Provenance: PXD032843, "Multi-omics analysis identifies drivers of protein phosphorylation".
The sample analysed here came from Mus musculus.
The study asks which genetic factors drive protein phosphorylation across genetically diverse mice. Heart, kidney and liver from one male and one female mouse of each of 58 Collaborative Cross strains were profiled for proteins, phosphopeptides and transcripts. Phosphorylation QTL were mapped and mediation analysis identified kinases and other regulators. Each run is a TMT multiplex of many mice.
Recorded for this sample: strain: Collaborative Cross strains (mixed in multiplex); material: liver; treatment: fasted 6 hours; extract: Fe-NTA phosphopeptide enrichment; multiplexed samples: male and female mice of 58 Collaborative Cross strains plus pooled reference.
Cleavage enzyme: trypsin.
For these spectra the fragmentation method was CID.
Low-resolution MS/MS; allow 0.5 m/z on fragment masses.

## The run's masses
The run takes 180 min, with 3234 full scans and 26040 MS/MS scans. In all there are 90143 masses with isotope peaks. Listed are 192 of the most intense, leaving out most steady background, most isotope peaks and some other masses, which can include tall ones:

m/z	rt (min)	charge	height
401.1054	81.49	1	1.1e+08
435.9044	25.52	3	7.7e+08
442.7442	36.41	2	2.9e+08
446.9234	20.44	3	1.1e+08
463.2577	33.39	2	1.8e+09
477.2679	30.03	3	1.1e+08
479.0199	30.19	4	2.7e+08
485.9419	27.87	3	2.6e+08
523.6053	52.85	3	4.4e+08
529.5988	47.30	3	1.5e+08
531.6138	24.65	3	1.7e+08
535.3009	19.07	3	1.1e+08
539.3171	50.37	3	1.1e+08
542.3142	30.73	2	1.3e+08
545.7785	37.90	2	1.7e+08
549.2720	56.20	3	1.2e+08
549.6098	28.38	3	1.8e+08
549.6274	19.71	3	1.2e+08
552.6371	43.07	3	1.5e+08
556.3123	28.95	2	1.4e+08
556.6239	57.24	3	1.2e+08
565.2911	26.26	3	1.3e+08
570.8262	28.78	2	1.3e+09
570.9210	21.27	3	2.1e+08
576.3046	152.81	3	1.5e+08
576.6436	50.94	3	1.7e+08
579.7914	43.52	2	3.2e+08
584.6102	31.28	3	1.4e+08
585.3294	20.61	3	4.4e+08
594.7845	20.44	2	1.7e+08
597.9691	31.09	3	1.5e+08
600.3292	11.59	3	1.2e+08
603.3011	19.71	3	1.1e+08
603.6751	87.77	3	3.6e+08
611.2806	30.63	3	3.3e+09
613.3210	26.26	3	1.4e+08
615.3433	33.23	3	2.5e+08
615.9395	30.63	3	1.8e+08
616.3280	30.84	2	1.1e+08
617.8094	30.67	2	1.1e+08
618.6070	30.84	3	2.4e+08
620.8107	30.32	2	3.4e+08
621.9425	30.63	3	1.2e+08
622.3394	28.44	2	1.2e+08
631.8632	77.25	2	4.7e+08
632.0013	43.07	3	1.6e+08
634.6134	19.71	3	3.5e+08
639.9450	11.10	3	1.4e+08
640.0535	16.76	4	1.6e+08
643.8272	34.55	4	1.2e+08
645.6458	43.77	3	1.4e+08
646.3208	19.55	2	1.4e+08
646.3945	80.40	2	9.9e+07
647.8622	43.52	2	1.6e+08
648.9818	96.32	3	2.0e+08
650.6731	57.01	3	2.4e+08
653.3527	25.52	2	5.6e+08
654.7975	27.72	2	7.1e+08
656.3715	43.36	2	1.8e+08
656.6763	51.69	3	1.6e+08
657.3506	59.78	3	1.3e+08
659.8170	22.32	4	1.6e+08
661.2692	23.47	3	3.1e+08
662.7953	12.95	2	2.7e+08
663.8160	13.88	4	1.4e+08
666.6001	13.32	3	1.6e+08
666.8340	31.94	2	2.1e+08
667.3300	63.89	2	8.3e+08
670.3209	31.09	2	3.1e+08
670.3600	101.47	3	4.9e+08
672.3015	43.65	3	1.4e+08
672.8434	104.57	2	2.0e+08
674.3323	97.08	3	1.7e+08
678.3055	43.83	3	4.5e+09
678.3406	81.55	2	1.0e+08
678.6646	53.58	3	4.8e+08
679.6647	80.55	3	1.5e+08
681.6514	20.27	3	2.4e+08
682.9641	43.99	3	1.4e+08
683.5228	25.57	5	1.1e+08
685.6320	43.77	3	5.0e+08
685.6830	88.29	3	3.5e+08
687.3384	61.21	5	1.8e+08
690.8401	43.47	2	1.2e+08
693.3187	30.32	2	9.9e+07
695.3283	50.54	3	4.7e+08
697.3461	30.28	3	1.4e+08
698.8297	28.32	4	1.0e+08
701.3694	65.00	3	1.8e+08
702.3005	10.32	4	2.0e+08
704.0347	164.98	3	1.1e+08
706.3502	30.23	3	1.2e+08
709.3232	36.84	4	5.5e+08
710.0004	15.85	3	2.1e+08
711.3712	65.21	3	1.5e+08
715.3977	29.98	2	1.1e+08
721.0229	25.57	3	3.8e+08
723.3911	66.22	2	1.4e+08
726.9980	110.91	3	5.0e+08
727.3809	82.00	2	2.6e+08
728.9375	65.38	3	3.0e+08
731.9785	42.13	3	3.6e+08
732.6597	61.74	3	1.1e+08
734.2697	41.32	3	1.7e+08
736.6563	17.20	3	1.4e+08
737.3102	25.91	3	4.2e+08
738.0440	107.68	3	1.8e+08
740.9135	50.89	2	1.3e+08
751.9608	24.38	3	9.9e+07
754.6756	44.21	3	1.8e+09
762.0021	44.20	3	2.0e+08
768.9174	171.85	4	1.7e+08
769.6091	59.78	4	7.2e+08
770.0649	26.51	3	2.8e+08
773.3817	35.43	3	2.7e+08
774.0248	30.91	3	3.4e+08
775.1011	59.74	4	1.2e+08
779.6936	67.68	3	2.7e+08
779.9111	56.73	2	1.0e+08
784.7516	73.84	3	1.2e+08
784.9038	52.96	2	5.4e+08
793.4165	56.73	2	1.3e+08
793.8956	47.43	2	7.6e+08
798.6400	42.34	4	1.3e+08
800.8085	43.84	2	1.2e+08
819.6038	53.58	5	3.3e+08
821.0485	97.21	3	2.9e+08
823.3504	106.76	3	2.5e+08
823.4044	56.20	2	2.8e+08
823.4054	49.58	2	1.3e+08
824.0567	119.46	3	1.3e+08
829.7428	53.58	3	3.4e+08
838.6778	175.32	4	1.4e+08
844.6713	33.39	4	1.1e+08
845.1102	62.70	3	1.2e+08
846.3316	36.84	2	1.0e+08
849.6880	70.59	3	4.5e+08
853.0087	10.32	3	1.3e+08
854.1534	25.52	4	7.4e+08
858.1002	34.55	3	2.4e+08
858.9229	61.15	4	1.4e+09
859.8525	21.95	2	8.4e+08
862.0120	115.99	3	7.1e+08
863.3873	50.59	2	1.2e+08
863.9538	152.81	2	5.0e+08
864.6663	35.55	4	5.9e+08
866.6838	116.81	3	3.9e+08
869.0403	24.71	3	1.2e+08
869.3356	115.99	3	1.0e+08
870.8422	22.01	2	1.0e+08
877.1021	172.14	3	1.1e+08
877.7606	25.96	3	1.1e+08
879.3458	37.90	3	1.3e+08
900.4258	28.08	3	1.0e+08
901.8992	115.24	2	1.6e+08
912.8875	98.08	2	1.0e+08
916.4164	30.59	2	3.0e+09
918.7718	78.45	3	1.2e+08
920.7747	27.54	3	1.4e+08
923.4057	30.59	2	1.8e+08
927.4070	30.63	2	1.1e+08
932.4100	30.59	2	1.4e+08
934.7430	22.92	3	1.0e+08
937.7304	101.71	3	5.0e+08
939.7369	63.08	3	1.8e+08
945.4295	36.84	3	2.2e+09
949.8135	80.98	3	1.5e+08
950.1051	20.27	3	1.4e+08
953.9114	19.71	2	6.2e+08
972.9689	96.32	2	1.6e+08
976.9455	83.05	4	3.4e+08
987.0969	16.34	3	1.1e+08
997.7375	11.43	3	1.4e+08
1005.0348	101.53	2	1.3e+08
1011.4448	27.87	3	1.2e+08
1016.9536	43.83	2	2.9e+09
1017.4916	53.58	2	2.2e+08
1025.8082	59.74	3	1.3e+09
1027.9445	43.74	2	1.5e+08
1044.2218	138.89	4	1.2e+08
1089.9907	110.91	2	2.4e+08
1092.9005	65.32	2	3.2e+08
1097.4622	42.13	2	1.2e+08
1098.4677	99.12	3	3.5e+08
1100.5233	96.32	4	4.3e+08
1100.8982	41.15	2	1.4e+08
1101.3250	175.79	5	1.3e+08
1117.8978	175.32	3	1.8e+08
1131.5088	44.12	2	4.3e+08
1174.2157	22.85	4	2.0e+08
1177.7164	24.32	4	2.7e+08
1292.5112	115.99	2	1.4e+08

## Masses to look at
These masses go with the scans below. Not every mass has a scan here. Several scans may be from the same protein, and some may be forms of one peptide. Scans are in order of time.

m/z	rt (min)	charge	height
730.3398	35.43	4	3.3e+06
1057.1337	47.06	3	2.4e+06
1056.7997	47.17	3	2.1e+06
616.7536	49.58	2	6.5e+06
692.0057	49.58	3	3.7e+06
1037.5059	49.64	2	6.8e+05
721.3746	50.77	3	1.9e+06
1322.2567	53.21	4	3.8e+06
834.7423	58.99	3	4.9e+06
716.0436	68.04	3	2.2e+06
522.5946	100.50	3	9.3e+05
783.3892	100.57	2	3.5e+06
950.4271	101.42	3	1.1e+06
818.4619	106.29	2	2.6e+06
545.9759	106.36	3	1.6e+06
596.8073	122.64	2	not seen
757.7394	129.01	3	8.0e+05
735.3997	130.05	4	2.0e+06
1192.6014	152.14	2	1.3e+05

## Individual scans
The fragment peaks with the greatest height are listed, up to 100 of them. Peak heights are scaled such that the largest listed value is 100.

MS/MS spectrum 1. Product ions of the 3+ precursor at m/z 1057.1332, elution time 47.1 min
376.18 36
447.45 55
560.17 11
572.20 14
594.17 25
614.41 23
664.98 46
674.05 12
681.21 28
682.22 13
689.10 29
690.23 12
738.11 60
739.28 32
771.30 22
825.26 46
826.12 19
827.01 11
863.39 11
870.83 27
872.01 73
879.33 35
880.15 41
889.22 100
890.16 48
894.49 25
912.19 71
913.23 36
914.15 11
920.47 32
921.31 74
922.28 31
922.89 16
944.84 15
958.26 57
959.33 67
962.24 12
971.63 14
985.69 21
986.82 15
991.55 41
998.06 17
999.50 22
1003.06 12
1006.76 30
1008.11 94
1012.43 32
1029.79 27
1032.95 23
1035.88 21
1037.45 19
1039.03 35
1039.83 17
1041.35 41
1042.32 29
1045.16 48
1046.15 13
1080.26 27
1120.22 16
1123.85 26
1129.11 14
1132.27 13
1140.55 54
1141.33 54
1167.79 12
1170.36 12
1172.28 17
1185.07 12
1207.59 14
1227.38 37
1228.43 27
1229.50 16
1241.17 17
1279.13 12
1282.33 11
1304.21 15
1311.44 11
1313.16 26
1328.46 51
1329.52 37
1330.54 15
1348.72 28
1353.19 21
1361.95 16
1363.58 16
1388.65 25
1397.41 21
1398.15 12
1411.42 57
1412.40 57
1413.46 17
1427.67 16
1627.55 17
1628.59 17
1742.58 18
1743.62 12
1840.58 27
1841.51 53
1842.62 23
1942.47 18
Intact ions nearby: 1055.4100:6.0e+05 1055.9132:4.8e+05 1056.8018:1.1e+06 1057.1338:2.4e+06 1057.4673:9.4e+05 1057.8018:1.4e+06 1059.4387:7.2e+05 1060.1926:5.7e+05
Marked peaks:
376.18  y1
447.45  y2
594.17  y3
681.21  y4
738.11  y5
825.26  y6
912.19  y7
1041.35  y8
1170.36  y9
1227.38  y10
614.41  y10++
1328.46  y11
664.98  y11++
1427.67  y12
771.30  y13++
879.33  y15++
1008.11  y17++
1140.55  y19++
560.17  b3
689.10  b4
889.22  b6
1282.33  b9
1411.42  b10
1627.55  b12
1840.58  b14
921.31  b14++
971.63  b15++
1129.11  b18++
1172.28  b19++
1397.41  b24++
1311.44  y11-NH3
958.26  b7-H3PO4
1742.58  b14-H3PO4
872.01  b14-H3PO4++
962.24  b15-H2O++
1279.13  b22-H2O++
1361.95  y23++ or b23++
682.22  y4 isotope
690.23  b4 isotope
739.28  y5 isotope
826.12  y6 isotope
890.16  b6 isotope
913.23  y7 isotope
1042.32  y8 isotope
1228.43  y10 isotope
1329.52  y11 isotope
1412.40  b10 isotope
1628.59  b12 isotope
1743.62  b14-H3PO4 isotope
Call: (+229.16)-SENESLS(+79.97)PEESENVTGEESSGSM(+15.99)AK(+229.16) selected as M+1
Est. probability: 55%
Alternatives: (+229.16)-SENES(+79.97)LSPEESENVTGEESSGSM(+15.99)AK(+229.16) selected as M+1 (15%); (+229.16)-SEN(+0.98)ESLS(+79.97)PEESENVTGEESSGSM(+15.99)AK(+229.16) (10%); (+229.16)-SENESLS(+79.97)PEESEN(+0.98)VTGEESSGSM(+15.99)AK(+229.16) (10%)
Protein: Actin-histidine N-methyltransferase (Setd3, Q91WC0)

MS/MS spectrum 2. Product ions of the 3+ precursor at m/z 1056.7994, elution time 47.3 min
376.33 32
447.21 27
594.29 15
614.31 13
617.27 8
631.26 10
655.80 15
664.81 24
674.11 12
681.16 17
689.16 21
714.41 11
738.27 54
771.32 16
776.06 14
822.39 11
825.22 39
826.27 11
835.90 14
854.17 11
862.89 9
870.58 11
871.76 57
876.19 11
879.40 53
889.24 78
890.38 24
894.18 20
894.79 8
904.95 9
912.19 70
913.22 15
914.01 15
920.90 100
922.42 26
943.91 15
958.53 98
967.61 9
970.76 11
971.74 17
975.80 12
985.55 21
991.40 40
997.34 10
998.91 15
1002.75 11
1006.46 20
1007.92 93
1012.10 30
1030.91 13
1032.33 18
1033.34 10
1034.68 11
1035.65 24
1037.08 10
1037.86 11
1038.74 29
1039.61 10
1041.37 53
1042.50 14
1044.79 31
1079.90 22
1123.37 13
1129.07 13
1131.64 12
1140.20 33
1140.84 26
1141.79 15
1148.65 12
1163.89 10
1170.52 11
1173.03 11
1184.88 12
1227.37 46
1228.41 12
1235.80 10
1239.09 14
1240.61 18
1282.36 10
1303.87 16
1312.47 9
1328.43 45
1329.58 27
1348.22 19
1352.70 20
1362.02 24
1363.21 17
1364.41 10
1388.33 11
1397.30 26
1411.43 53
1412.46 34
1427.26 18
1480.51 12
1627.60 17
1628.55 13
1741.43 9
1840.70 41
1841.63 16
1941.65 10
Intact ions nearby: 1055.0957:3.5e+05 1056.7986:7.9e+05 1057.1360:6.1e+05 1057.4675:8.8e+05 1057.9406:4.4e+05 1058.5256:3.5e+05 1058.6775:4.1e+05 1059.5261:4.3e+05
Marked peaks:
376.33  y1
447.21  y2
594.29  y3
681.16  y4
738.27  y5
825.22  y6
912.19  y7
1041.37  y8
1170.52  y9
1227.37  y10
614.31  y10++
1328.43  y11
664.81  y11++
714.41  y12++
771.32  y13++
835.90  y14++
879.40  y15++
943.91  y16++
1140.20  y19++
1240.61  y21++
689.16  b4
776.06  b5
889.24  b6
1282.36  b9
1411.43  b10
1627.60  b12
1741.43  b13
1840.70  b14
920.90  b14++
1941.65  b15
971.74  b15++
1129.07  b18++
1397.30  b24++
1480.51  b11-H2O
822.39  b13-H3PO4++
922.42  b15-H3PO4++
1079.90  b18-H3PO4++
1123.37  b19-H3PO4++
1239.09  b22-H3PO4++
1312.47  b23-H3PO4++
1348.22  b24-H3PO4++
871.76  b13++ or b14-H3PO4++
1362.02  y23++ or b23++
826.27  y6 isotope
890.38  b6 isotope
913.22  y7 isotope
1042.50  y8 isotope
1228.41  y10 isotope
1329.58  y11 isotope
1412.46  b10 isotope
1628.55  b12 isotope
1841.63  b14 isotope
Call: (+229.16)-SENESLS(+79.97)PEESENVTGEESSGSM(+15.99)AK(+229.16)
Est. probability: 90%
Alternatives: (+229.16)-SENES(+79.97)LSPEESENVTGEESSGSM(+15.99)AK(+229.16) (5%)
The doubt is over which residue is modified.
Protein: Actin-histidine N-methyltransferase (Setd3, Q91WC0)

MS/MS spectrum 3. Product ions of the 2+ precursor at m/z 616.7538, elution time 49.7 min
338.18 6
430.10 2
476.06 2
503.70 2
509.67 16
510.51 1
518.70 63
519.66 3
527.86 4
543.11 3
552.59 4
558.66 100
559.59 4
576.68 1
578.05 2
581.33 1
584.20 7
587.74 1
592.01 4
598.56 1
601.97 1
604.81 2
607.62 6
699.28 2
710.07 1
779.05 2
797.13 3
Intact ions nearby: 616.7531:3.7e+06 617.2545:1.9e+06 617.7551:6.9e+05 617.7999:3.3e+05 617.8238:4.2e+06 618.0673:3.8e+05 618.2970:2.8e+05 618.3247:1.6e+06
Marked peaks:
338.18  y2
592.01  y4
430.10  b2-H3PO4
543.11  b3-H3PO4
710.07  b4-H3PO4
797.13  b5-H3PO4
607.62  p-H2O++
Call: (+229.16)-MS(+79.97)IS(+79.97)SYR
Est. probability: 45%
Alternatives: (+229.16)-MS(+79.97)ISS(+79.97)YR (40%)
The doubt is over which residue is modified.
Protein: Polymeric immunoglobulin receptor (Pigr, O70570)

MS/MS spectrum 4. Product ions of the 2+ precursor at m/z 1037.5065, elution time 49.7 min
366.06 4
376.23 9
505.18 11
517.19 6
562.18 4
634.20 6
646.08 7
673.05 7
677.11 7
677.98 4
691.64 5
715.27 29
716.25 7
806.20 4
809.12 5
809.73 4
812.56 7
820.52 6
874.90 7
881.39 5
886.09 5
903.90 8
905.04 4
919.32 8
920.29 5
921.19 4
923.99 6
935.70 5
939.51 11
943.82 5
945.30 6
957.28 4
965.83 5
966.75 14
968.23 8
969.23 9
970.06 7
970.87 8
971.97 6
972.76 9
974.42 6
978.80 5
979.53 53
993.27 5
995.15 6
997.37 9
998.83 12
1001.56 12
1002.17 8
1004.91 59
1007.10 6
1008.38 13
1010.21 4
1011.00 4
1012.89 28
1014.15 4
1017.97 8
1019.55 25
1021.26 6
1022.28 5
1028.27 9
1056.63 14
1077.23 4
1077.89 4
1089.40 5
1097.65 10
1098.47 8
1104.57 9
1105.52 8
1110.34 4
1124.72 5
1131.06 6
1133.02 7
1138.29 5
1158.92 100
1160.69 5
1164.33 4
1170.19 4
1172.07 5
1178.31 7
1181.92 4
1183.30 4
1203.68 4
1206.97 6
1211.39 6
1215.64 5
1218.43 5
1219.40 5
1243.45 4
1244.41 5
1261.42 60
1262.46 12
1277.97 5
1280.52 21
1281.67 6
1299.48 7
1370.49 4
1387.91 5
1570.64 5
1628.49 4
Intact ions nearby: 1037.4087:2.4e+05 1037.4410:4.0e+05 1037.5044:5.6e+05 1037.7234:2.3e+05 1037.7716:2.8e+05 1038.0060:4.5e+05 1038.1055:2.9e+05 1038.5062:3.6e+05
Marked peaks:
376.23  y1
505.18  y2
919.32  y6
1261.42  y10
517.19  b3
997.37  b7
715.27  b5-H3PO4
1299.48  b11-H3PO4
1370.49  b12-H3PO4
1028.27  p-H2O++
716.25  b5-H3PO4 isotope
920.29  y6 isotope
1262.46  y10 isotope
Call: (+229.16)-SAEES(+79.97)PSGTLEATEK(+229.16)
Est. probability: 85%
Alternatives: (+229.16)-S(+79.97)AEESPSGTLEATEK(+229.16) (5%); (+229.16)-SAEESPS(+79.97)GTLEATEK(+229.16) (5%)
The doubt is over which residue is modified.
Protein: Zinc finger protein 638 (Znf638, Q61464)

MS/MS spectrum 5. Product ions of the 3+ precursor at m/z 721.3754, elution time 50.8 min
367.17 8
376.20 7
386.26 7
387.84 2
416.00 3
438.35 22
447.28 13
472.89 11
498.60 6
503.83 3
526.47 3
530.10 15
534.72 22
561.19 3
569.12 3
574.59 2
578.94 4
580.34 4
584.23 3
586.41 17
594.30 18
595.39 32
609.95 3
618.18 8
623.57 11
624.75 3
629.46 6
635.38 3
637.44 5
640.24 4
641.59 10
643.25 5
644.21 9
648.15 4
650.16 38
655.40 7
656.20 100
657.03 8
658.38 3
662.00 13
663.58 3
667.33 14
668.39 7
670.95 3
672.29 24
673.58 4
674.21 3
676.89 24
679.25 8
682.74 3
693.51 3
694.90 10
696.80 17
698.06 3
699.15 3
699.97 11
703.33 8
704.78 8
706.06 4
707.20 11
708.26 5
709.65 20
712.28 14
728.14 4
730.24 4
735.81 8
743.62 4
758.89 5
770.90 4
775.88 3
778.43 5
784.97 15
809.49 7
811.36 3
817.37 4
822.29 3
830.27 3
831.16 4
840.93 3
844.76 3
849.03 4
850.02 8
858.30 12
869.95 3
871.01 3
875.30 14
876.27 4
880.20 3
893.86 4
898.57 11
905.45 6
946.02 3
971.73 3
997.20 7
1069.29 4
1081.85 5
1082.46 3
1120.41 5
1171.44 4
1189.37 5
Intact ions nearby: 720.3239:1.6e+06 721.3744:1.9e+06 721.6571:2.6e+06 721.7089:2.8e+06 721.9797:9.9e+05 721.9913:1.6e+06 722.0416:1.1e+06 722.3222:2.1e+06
Marked peaks:
376.20  y1
447.28  y2
594.30  y3
707.20  y4
778.43  y5
875.30  y6
438.35  y6++
898.57  y15++
367.17  b1
561.19  b3
618.18  b4
905.45  b7
1120.41  b9
784.97  b13++
472.89  y7-H3PO4++
676.89  y10-H2O++
595.39  b10-H3PO4++
679.25  b12-H3PO4++
735.81  b13-H3PO4++
809.49  b14-H3PO4++
644.21  b10++ or b11-H3PO4++
858.30  b14++ or y6-NH3
708.26  y4 isotope
876.27  y6 isotope
Call: (+229.16)-HPPGSSITNS(+79.97)PALM(+15.99)AK(+229.16)
Est. probability: 99%
Protein: DENN domain-containing protein 4C (Dennd4c, A6H8H2)

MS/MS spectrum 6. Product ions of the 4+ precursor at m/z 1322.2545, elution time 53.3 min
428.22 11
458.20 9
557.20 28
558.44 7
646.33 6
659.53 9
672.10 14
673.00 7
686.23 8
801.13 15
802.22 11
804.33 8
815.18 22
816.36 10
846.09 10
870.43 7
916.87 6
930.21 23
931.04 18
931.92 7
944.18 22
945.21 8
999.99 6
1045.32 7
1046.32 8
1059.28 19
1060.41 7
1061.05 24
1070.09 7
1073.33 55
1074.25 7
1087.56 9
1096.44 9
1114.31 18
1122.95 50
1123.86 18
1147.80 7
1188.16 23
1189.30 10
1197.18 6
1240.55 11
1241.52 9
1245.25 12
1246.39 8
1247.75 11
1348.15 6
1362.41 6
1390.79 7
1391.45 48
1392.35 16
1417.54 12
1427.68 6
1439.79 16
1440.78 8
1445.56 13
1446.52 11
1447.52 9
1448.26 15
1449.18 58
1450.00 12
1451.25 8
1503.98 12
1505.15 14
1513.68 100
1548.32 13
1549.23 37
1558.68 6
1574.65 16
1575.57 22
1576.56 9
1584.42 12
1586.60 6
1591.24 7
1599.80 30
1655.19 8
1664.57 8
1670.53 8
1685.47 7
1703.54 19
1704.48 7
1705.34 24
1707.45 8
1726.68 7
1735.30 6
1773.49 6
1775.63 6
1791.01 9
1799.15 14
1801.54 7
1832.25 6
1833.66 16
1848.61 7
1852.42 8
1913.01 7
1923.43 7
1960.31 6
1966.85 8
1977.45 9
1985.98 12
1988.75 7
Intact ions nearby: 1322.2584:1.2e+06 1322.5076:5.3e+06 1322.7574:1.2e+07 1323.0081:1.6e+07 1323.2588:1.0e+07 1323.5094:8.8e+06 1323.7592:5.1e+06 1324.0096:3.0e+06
Marked peaks:
428.22  y4
672.10  y6
801.13  y7
930.21  y8
1059.28  y9
1188.16  y10
1575.57  y13
1061.05  y18++
1240.55  y21++
1362.41  y23++
1391.45  y24++
1448.26  y25++
1548.32  y27++
1985.98  y34++
458.20  b2
686.23  b4
815.18  b5
944.18  b6
1073.33  b7
1799.15  b30++
1801.54  y15-H2O
1503.98  y26-H2O++
1685.47  b13-NH3
1574.65  b26-H2O++
557.20  y5 or b3
673.00  y6 isotope
816.36  b5 isotope
931.04  y8 isotope
945.21  b6 isotope
1060.41  y9 isotope
1074.25  b7 isotope
1189.30  y10 isotope
1576.56  y13 isotope
Call: (+229.16)-EVVEEEENGAEEEEEETAEDGEDDDEGDEEDEEEEEEEDEGPVR
Est. probability: 90%

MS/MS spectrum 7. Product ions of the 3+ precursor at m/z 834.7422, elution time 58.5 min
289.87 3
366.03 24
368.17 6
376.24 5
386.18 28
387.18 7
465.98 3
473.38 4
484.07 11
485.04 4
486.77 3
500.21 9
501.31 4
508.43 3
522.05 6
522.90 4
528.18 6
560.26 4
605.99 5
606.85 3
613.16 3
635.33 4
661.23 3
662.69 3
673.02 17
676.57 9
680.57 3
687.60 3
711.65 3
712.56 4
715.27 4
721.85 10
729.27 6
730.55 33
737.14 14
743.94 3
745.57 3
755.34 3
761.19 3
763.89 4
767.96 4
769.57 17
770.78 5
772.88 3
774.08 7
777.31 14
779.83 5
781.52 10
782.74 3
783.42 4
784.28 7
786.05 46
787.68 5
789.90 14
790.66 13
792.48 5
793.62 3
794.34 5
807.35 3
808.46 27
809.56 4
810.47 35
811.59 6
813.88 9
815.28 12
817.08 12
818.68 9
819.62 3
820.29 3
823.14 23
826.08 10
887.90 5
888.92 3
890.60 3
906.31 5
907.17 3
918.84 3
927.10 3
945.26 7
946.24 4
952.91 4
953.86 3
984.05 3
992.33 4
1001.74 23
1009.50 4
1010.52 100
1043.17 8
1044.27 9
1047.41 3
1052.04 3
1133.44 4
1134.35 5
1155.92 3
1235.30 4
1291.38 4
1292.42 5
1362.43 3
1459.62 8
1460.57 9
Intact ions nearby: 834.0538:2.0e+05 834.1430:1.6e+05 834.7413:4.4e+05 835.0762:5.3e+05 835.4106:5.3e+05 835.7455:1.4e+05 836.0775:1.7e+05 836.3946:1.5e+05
Marked peaks:
500.21  y4
1133.44  y10
484.07  b2
777.31  b5
906.31  b6
1001.74  b17++
673.02  y13-H2O++
789.90  y15-H2O++
386.18  b2-H3PO4
808.46  b6-H3PO4
721.85  y14-NH3++ or y14-H2O++
730.55  y14++ or b13-H3PO4++
387.18  b2-H3PO4 isotope
485.04  b2 isotope
809.56  b6-H3PO4 isotope
907.17  b6 isotope
Call: (+229.16)-SS(+79.97)PPVEHPAGTSTTDNDVIIR
Est. probability: 90%
Alternatives: (+229.16)-S(+79.97)SPPVEHPAGTSTTDNDVIIR (5%)
The doubt is over which residue is modified.
Protein: Ankycorbin (Rai14, Q9EP71)

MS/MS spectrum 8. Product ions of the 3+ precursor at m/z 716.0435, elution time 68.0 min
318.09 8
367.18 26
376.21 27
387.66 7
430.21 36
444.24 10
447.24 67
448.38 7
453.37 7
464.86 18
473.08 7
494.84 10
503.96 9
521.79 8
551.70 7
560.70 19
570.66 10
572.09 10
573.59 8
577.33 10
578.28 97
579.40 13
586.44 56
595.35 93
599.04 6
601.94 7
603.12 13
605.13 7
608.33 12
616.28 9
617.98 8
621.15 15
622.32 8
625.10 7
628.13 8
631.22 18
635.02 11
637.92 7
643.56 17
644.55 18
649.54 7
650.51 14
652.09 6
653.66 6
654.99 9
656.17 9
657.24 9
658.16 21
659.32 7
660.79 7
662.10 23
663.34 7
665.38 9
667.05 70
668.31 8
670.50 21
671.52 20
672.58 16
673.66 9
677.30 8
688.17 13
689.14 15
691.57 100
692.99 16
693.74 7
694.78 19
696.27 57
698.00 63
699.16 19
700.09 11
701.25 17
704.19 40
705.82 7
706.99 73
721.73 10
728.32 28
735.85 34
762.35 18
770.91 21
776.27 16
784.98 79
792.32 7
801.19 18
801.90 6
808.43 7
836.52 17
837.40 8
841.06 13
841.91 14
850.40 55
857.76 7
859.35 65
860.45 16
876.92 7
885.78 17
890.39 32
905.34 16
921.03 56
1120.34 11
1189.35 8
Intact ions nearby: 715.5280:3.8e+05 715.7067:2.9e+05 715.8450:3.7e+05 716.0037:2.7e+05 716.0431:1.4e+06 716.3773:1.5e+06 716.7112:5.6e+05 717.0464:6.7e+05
Compared with scan 5, this peptide measures about 16.00 Da lighter. The peaks in common include that scan's b1, b13++, y1 and y2. Moved by the same mass, divided by the ion's charge: that scan's y3 to 578.28, y4 to 691.57, y5 to 762.35, y6 to 859.35, y15++ to 890.39.
Marked peaks:
376.21  y1
447.24  y2
578.28  y3
691.57  y4
762.35  y5
859.35  y6
570.66  y8++
621.15  y9++
890.39  y15++
367.18  b1
792.32  b6
453.37  b7++
503.96  b8++
560.70  b9++
692.99  b11++
728.32  b12++
784.98  b13++
850.40  b14++
885.78  b15++
521.79  y8-H3PO4++
494.84  b8-H2O++
551.70  b9-H2O++
595.35  b10-H3PO4++
735.85  b13-H3PO4++
801.90  b14-H3PO4++
876.92  b15-H2O++
430.21  y6++ or y2-NH3
448.38  y2 isotope
579.40  y3 isotope
860.45  y6 isotope
Call: (+229.16)-HPPGSSITNS(+79.97)PALMAK(+229.16)
Est. probability: 95%
Protein: DENN domain-containing protein 4C (Dennd4c, A6H8H2)

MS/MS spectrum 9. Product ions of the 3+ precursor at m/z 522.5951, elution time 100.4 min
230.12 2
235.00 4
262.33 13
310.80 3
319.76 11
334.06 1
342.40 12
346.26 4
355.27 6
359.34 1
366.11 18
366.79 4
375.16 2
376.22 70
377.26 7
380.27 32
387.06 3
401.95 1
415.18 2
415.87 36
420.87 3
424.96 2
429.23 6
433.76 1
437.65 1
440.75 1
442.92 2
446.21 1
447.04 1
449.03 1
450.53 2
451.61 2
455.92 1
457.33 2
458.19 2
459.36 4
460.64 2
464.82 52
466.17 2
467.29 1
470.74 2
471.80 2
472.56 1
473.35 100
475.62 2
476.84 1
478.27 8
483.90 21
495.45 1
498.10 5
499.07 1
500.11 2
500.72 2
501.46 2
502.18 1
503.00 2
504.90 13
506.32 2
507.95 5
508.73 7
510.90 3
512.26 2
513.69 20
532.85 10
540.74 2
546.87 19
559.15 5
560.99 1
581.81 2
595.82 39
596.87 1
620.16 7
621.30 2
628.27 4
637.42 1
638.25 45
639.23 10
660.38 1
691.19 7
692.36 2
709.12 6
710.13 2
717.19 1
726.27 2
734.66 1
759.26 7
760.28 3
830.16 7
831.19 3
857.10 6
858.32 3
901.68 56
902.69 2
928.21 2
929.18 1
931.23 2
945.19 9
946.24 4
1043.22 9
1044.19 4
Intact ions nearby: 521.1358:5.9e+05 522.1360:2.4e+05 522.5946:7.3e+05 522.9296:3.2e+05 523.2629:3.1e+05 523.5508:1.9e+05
Marked peaks:
376.22  y1
262.33  y2++
638.25  y3
319.76  y3++
559.15  b3
928.21  b6
464.82  b6++
1043.22  b7
595.82  b8++
628.27  b4-H3PO4
759.26  b5-H3PO4
380.27  b5-H3PO4++
415.87  b6-H3PO4++
473.35  b7-H3PO4++
546.87  b8-H3PO4++
513.69  b7-H2O++ or b7-NH3++
377.26  y1 isotope
639.23  y3 isotope
760.28  b5-H3PO4 isotope
929.18  b6 isotope
1044.19  b7 isotope
Call: (+229.16)-TDIS(+79.97)MADFK(+229.16)
Est. probability: 98%
Protein: Polymeric immunoglobulin receptor (Pigr, O70570)

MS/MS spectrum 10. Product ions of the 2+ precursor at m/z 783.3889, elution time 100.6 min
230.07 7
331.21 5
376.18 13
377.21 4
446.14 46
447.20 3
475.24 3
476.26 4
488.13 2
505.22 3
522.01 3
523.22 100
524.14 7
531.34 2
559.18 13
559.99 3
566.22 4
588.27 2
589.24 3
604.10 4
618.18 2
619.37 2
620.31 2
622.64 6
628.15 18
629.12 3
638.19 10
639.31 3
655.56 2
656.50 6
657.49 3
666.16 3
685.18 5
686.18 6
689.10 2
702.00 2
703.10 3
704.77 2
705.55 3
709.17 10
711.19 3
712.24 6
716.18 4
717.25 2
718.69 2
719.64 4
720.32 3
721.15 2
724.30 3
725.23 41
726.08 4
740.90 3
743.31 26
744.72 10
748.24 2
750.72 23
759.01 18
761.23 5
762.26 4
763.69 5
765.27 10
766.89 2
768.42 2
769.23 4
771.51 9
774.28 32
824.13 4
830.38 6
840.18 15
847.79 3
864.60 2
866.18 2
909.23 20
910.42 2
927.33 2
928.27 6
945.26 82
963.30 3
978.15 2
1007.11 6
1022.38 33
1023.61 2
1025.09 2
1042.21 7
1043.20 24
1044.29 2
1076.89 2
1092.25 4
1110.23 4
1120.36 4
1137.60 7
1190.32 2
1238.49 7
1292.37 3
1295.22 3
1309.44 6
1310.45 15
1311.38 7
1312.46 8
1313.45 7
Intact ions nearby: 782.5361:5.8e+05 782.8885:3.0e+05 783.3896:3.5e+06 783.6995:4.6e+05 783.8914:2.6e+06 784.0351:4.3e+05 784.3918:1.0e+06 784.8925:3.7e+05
Same neutral mass as scan 9, at another charge and at about the same time. Recurring here: that scan's b3, b6, b7, y1 and y3.
Marked peaks:
376.18  y1
523.22  y2
638.19  y3
709.17  y4
1120.36  y7
618.18  y8++
331.21  b1
446.14  b2
559.18  b3
928.27  b6
1043.20  b7
1190.32  b8
505.22  y2-H2O
909.23  y6-H3PO4
1022.38  y7-H3PO4
628.15  b4-H3PO4
830.38  b6-H3PO4
945.26  b7-H3PO4
840.18  y5 or b5-NH3
774.28  p-H2O++
377.21  y1 isotope
447.20  b2 isotope
524.14  y2 isotope
559.99  b3 isotope
629.12  b4-H3PO4 isotope
639.31  y3 isotope
910.42  y6-H3PO4 isotope
1044.29  b7 isotope
Call: (+229.16)-TDIS(+79.97)MADFK(+229.16)
Est. probability: 99%
Protein: Polymeric immunoglobulin receptor (Pigr, O70570)

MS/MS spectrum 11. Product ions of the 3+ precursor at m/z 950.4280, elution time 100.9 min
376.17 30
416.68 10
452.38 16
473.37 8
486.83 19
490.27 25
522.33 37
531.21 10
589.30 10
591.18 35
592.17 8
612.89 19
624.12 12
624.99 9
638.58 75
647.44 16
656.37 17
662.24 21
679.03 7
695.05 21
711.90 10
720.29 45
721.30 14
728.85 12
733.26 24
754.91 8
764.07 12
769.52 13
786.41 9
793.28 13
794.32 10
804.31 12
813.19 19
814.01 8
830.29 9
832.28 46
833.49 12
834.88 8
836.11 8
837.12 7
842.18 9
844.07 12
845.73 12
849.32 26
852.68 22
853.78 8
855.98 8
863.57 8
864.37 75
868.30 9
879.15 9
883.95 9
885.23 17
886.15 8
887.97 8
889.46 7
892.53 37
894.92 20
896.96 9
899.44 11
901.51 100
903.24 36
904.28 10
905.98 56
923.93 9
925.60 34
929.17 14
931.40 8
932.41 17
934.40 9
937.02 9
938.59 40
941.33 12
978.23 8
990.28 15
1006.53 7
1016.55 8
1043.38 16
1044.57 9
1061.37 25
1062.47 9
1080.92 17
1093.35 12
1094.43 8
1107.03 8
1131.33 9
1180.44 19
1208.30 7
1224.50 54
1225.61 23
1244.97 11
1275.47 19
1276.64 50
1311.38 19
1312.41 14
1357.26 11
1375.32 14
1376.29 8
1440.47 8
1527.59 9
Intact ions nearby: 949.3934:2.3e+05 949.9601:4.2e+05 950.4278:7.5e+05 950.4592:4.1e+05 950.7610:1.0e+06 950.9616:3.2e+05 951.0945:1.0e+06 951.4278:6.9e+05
Marked peaks:
376.17  y1
490.27  y2
591.18  y3
720.29  y4
849.32  y5
978.23  y6
1093.35  y7
1208.30  y8
1375.32  y9
813.19  y11++
894.92  y12++
662.24  b3
733.26  b4
832.28  b5
903.24  b6
1061.37  b8
1224.50  b9
656.37  b10++
1180.44  b18++
1440.47  y10-H3PO4
1527.59  y11-H3PO4
845.73  y12-H3PO4++
728.85  b11-H2O++
1016.55  b16-H3PO4++
1080.92  b17-H3PO4++
1131.33  b18-H3PO4++
804.31  a5 or y11-H2O++
592.17  y3 isotope
721.30  y4 isotope
904.28  b6 isotope
1062.47  b8 isotope
1225.61  b9 isotope
1376.29  y9 isotope
Call: (+229.16)-M(+15.99)WVAVASAYSYS(+79.97)DDEEETNK(+229.16)
Est. probability: 90%
Alternatives: (+229.16)-M(+15.99)WVAVASAYS(+79.97)YSDDEEETNK(+229.16) (10%)
The doubt is over which residue is modified.
Protein: DENN domain-containing protein 4C (Dennd4c, A6H8H2)

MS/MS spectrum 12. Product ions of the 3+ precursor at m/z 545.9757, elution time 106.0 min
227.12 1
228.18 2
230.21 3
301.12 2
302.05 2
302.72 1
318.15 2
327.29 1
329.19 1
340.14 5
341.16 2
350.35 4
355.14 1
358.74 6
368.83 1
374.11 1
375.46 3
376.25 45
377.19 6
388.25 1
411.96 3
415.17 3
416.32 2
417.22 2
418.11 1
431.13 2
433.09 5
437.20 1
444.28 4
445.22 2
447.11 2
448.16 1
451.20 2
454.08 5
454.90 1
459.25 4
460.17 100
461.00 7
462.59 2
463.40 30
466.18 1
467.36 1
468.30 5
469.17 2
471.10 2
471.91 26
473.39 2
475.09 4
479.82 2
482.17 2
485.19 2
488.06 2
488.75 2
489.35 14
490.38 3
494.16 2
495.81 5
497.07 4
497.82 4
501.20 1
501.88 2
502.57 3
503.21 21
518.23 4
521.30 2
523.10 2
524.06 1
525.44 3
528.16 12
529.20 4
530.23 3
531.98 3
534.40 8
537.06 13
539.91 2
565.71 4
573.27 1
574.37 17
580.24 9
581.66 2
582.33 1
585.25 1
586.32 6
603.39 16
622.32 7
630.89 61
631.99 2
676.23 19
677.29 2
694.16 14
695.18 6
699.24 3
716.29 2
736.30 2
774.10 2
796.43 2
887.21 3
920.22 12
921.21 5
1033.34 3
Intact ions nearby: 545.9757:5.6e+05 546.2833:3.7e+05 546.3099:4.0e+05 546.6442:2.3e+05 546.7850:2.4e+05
Marked peaks:
376.25  y1
489.35  y2
603.39  y3
358.74  y4++
471.91  y6++
574.37  b8++
630.89  b9++
586.32  y3-NH3
676.23  b4-H2O
468.30  b7-H3PO4++
525.44  b8-H3PO4++
377.19  y1 isotope
490.38  y2 isotope
677.29  b4-H2O isotope
Call: (+229.16)-IS(+79.97)PSPELNLK(+229.16)
Est. probability: 85%
Alternatives: (+229.16)-ISPS(+79.97)PELNLK(+229.16) (10%)
The doubt is over which residue is modified.
Protein: Zinc finger protein 638 (Znf638, Q61464)

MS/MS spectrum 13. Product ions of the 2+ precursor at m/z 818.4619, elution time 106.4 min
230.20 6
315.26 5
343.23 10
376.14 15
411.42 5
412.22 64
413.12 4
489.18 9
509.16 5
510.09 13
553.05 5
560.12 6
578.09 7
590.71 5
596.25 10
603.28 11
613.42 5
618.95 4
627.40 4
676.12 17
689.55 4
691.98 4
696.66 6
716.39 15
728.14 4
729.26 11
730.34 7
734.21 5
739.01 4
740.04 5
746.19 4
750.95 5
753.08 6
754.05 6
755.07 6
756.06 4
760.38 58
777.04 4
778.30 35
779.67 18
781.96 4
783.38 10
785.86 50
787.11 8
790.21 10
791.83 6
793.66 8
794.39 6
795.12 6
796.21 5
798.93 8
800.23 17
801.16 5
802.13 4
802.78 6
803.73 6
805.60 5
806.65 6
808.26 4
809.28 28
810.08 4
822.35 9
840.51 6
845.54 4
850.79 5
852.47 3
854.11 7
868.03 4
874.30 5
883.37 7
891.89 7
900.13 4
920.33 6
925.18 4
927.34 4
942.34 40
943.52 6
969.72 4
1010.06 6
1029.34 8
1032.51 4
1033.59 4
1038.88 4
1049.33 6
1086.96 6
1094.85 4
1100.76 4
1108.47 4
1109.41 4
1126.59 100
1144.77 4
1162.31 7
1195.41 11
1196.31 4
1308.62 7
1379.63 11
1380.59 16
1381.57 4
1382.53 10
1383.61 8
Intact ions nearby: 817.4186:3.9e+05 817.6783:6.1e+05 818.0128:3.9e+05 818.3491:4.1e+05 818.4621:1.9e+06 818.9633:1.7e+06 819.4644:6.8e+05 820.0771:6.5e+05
The same neutral mass as scan 12, in a different charge state and at about the same time. Recurring here: scan 12's y1, y2 and y3.
Marked peaks:
376.14  y1
489.18  y2
603.28  y3
716.39  y4
942.34  y6
1126.59  y8
343.23  b1
510.09  b2
920.33  b6
1108.47  y8-H2O
412.22  b2-H3PO4
509.16  b3-H3PO4
596.25  b4-H3PO4
676.12  b4-H2O
822.35  b6-H3PO4
809.28  p-H2O++
413.12  b2-H3PO4 isotope
943.52  y6 isotope
1109.41  y8-H2O isotope
Call: (+229.16)-IS(+79.97)PSPELNLK(+229.16)
Est. probability: 99%
Protein: Zinc finger protein 638 (Znf638, Q61464)

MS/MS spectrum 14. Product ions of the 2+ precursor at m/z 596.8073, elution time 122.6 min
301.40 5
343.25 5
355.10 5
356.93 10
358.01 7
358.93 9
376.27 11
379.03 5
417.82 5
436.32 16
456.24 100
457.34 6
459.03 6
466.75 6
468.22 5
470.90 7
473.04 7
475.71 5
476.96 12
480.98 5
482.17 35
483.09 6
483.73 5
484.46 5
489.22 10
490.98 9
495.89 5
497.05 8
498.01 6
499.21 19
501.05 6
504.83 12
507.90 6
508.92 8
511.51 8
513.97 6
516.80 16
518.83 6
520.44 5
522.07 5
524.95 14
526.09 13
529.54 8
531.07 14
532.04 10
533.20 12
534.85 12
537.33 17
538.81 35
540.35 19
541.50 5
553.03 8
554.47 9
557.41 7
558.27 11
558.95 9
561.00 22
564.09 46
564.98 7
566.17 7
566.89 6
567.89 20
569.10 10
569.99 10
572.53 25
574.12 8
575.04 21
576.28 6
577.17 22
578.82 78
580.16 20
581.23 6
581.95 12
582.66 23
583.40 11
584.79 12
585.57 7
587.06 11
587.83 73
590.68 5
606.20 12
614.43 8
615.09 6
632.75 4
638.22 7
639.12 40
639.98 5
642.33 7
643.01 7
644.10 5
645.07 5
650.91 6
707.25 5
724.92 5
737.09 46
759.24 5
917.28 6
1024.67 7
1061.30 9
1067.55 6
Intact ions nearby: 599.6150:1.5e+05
Marked peaks:
376.27  y3
737.09  y6
343.25  b1
456.24  b2
639.12  y6-H3PO4
587.83  p-H2O++
457.34  b2 isotope
639.98  y6-H3PO4 isotope
Call: (+229.16)-LLPPS(+79.97)DEL
Est. probability: 75%
Protein: ATP-binding cassette sub-family A member 6 (Abca6, Q8K441), if the peptide is right

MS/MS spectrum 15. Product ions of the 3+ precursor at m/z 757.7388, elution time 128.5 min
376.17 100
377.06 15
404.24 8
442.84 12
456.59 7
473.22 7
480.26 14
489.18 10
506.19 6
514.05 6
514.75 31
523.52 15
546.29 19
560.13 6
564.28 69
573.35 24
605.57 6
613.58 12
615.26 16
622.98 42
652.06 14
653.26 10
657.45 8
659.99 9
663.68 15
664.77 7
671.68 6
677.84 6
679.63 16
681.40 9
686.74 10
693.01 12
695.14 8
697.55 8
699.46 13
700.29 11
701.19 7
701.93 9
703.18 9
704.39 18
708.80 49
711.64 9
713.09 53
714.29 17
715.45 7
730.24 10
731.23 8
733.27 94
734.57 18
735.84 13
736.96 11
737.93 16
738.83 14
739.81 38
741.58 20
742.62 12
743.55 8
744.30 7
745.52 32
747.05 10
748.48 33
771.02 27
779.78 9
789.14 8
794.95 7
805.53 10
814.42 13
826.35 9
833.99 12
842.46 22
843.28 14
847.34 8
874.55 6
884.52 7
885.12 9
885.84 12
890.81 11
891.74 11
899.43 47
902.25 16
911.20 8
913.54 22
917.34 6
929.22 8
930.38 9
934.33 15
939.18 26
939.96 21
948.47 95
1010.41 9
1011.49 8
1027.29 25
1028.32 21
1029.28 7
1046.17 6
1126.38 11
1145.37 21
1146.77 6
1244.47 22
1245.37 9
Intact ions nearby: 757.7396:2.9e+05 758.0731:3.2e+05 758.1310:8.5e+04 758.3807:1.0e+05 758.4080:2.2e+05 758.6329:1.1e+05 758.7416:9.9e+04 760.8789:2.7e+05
Marked peaks:
376.17  y1
489.18  y2
546.29  y3
713.09  y4
826.35  y5
1027.29  y7
514.05  y7++
1126.38  y8
885.84  y15++
934.33  y16++
789.14  b6
902.25  b7
1046.17  b9
523.52  b9++
1145.37  b10
573.35  b10++
1244.47  b11
622.98  b11++
679.63  b12++
948.47  b17++
814.42  b15-H3PO4++
899.43  b17-H3PO4++
473.22  a3
514.75  b9-H2O++ or y8-H3PO4++
564.28  b10-H2O++ or y9-H3PO4++
615.26  y4-H3PO4 or b4
779.78  b14++ or y14-H3PO4++
377.06  y1 isotope
714.29  y4 isotope
1245.37  b11 isotope
Call: (+229.16)-SSPNSSLGSVVNSLS(+79.97)GLK(+229.16)
Est. probability: 90%
Alternatives: (+229.16)-SSPNSSLGSVVNS(+79.97)LSGLK(+229.16) (10%)
The doubt is over which residue is modified.
Protein: DENN domain-containing protein 4C (Dennd4c, A6H8H2)

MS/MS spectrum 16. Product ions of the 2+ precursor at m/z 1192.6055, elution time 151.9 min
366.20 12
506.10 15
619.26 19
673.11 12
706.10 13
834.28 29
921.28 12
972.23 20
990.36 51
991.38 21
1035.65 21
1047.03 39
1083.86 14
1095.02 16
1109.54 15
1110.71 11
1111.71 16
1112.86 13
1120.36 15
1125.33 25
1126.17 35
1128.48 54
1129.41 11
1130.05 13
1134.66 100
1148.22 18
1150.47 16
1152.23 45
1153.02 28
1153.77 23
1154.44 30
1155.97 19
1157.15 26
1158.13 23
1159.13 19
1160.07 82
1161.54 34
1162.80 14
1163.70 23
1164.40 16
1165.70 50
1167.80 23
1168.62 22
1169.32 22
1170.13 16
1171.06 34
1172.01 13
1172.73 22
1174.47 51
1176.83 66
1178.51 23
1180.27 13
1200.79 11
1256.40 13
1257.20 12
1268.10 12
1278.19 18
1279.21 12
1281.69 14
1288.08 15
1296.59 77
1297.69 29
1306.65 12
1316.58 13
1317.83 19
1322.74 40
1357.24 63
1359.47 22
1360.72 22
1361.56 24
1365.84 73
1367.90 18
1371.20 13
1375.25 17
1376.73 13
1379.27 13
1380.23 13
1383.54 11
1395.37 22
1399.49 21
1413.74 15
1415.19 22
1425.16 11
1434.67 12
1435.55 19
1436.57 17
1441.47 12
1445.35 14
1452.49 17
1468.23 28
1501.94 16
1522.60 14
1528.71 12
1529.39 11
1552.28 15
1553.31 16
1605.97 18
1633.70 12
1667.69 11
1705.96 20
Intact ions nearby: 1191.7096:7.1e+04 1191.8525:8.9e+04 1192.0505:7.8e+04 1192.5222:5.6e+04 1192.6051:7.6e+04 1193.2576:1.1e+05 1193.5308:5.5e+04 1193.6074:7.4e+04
Marked peaks:
1128.48  y10
1296.59  y12
506.10  b2
619.26  b3
834.28  b5
921.28  b6
1256.40  b9
1667.69  y16-H3PO4
990.36  b7-H3PO4
991.38  b7-H3PO4 isotope
1129.41  y10 isotope
1257.20  b9 isotope
1297.69  y12 isotope
Call: (+229.16)-YLLSQSS(+79.97)PAPLTAAEEELR
Est. probability: 55%
Alternatives: (+229.16)-YLLSQS(+79.97)SPAPLTAAEEELR (30%)
The doubt is over which residue is modified.
Protein: Twinfilin-1 (Twf1, Q91YR1)

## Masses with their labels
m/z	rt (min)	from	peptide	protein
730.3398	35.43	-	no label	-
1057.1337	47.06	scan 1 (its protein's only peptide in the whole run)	(+229.16)-SENESLS(+79.97)PEESENVTGEESSGSM(+15.99)AK(+229.16) selected as M+1 (modification uncertain)	Setd3 (rests on one peptide)
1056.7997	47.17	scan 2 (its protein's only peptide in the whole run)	(+229.16)-SENESLS(+79.97)PEESENVTGEESSGSM(+15.99)AK(+229.16) (site uncertain)	Setd3 (rests on one peptide)
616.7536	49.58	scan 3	(+229.16)-MS(+79.97)IS(+79.97)SYR (site uncertain)	Pigr
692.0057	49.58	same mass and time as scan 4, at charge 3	(+229.16)-SAEES(+79.97)PSGTLEATEK(+229.16) (site uncertain)	Znf638
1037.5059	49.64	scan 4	(+229.16)-SAEES(+79.97)PSGTLEATEK(+229.16) (site uncertain)	Znf638
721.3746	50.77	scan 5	(+229.16)-HPPGSSITNS(+79.97)PALM(+15.99)AK(+229.16)	Dennd4c
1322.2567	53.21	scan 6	(+229.16)-EVVEEEENGAEEEEEETAEDGEDDDEGDEEDEEEEEEEDEGPVR	-
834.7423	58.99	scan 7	(+229.16)-SS(+79.97)PPVEHPAGTSTTDNDVIIR (site uncertain)	Rai14
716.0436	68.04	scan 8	(+229.16)-HPPGSSITNS(+79.97)PALMAK(+229.16)	Dennd4c
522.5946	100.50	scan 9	(+229.16)-TDIS(+79.97)MADFK(+229.16)	Pigr
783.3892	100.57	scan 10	(+229.16)-TDIS(+79.97)MADFK(+229.16)	Pigr
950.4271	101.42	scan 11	(+229.16)-M(+15.99)WVAVASAYSYS(+79.97)DDEEETNK(+229.16) (site uncertain)	Dennd4c
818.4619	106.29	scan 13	(+229.16)-IS(+79.97)PSPELNLK(+229.16)	Znf638
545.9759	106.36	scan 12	(+229.16)-IS(+79.97)PSPELNLK(+229.16) (site uncertain)	Znf638
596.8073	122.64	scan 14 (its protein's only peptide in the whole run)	(+229.16)-LLPPS(+79.97)DEL (uncertain)	Abca6, if the peptide is right (rests on one peptide)
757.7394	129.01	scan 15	(+229.16)-SSPNSSLGSVVNSLS(+79.97)GLK(+229.16) (site uncertain)	Dennd4c
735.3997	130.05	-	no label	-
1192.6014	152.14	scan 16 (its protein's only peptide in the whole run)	(+229.16)-YLLSQSS(+79.97)PAPLTAAEEELR (site uncertain)	Twf1 (rests on one peptide)

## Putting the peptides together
- Scans 3, 9 and 10: 2 peptides of Polymeric immunoglobulin receptor (Pigr, O70570). These scans cover residues 679-694 of its 771 residues.
- Scans 4, 12 and 13: 2 peptides of Zinc finger protein 638 (Znf638, Q61464). These scans cover residues 877-891 and 1568-1577 of its 1960 residues.
- Scans 5, 8, 11 and 15: 3 peptides of DENN domain-containing protein 4C (Dennd4c, A6H8H2). These scans cover residues 731-746, 1328-1345 and 1372-1391 of its 1906 residues.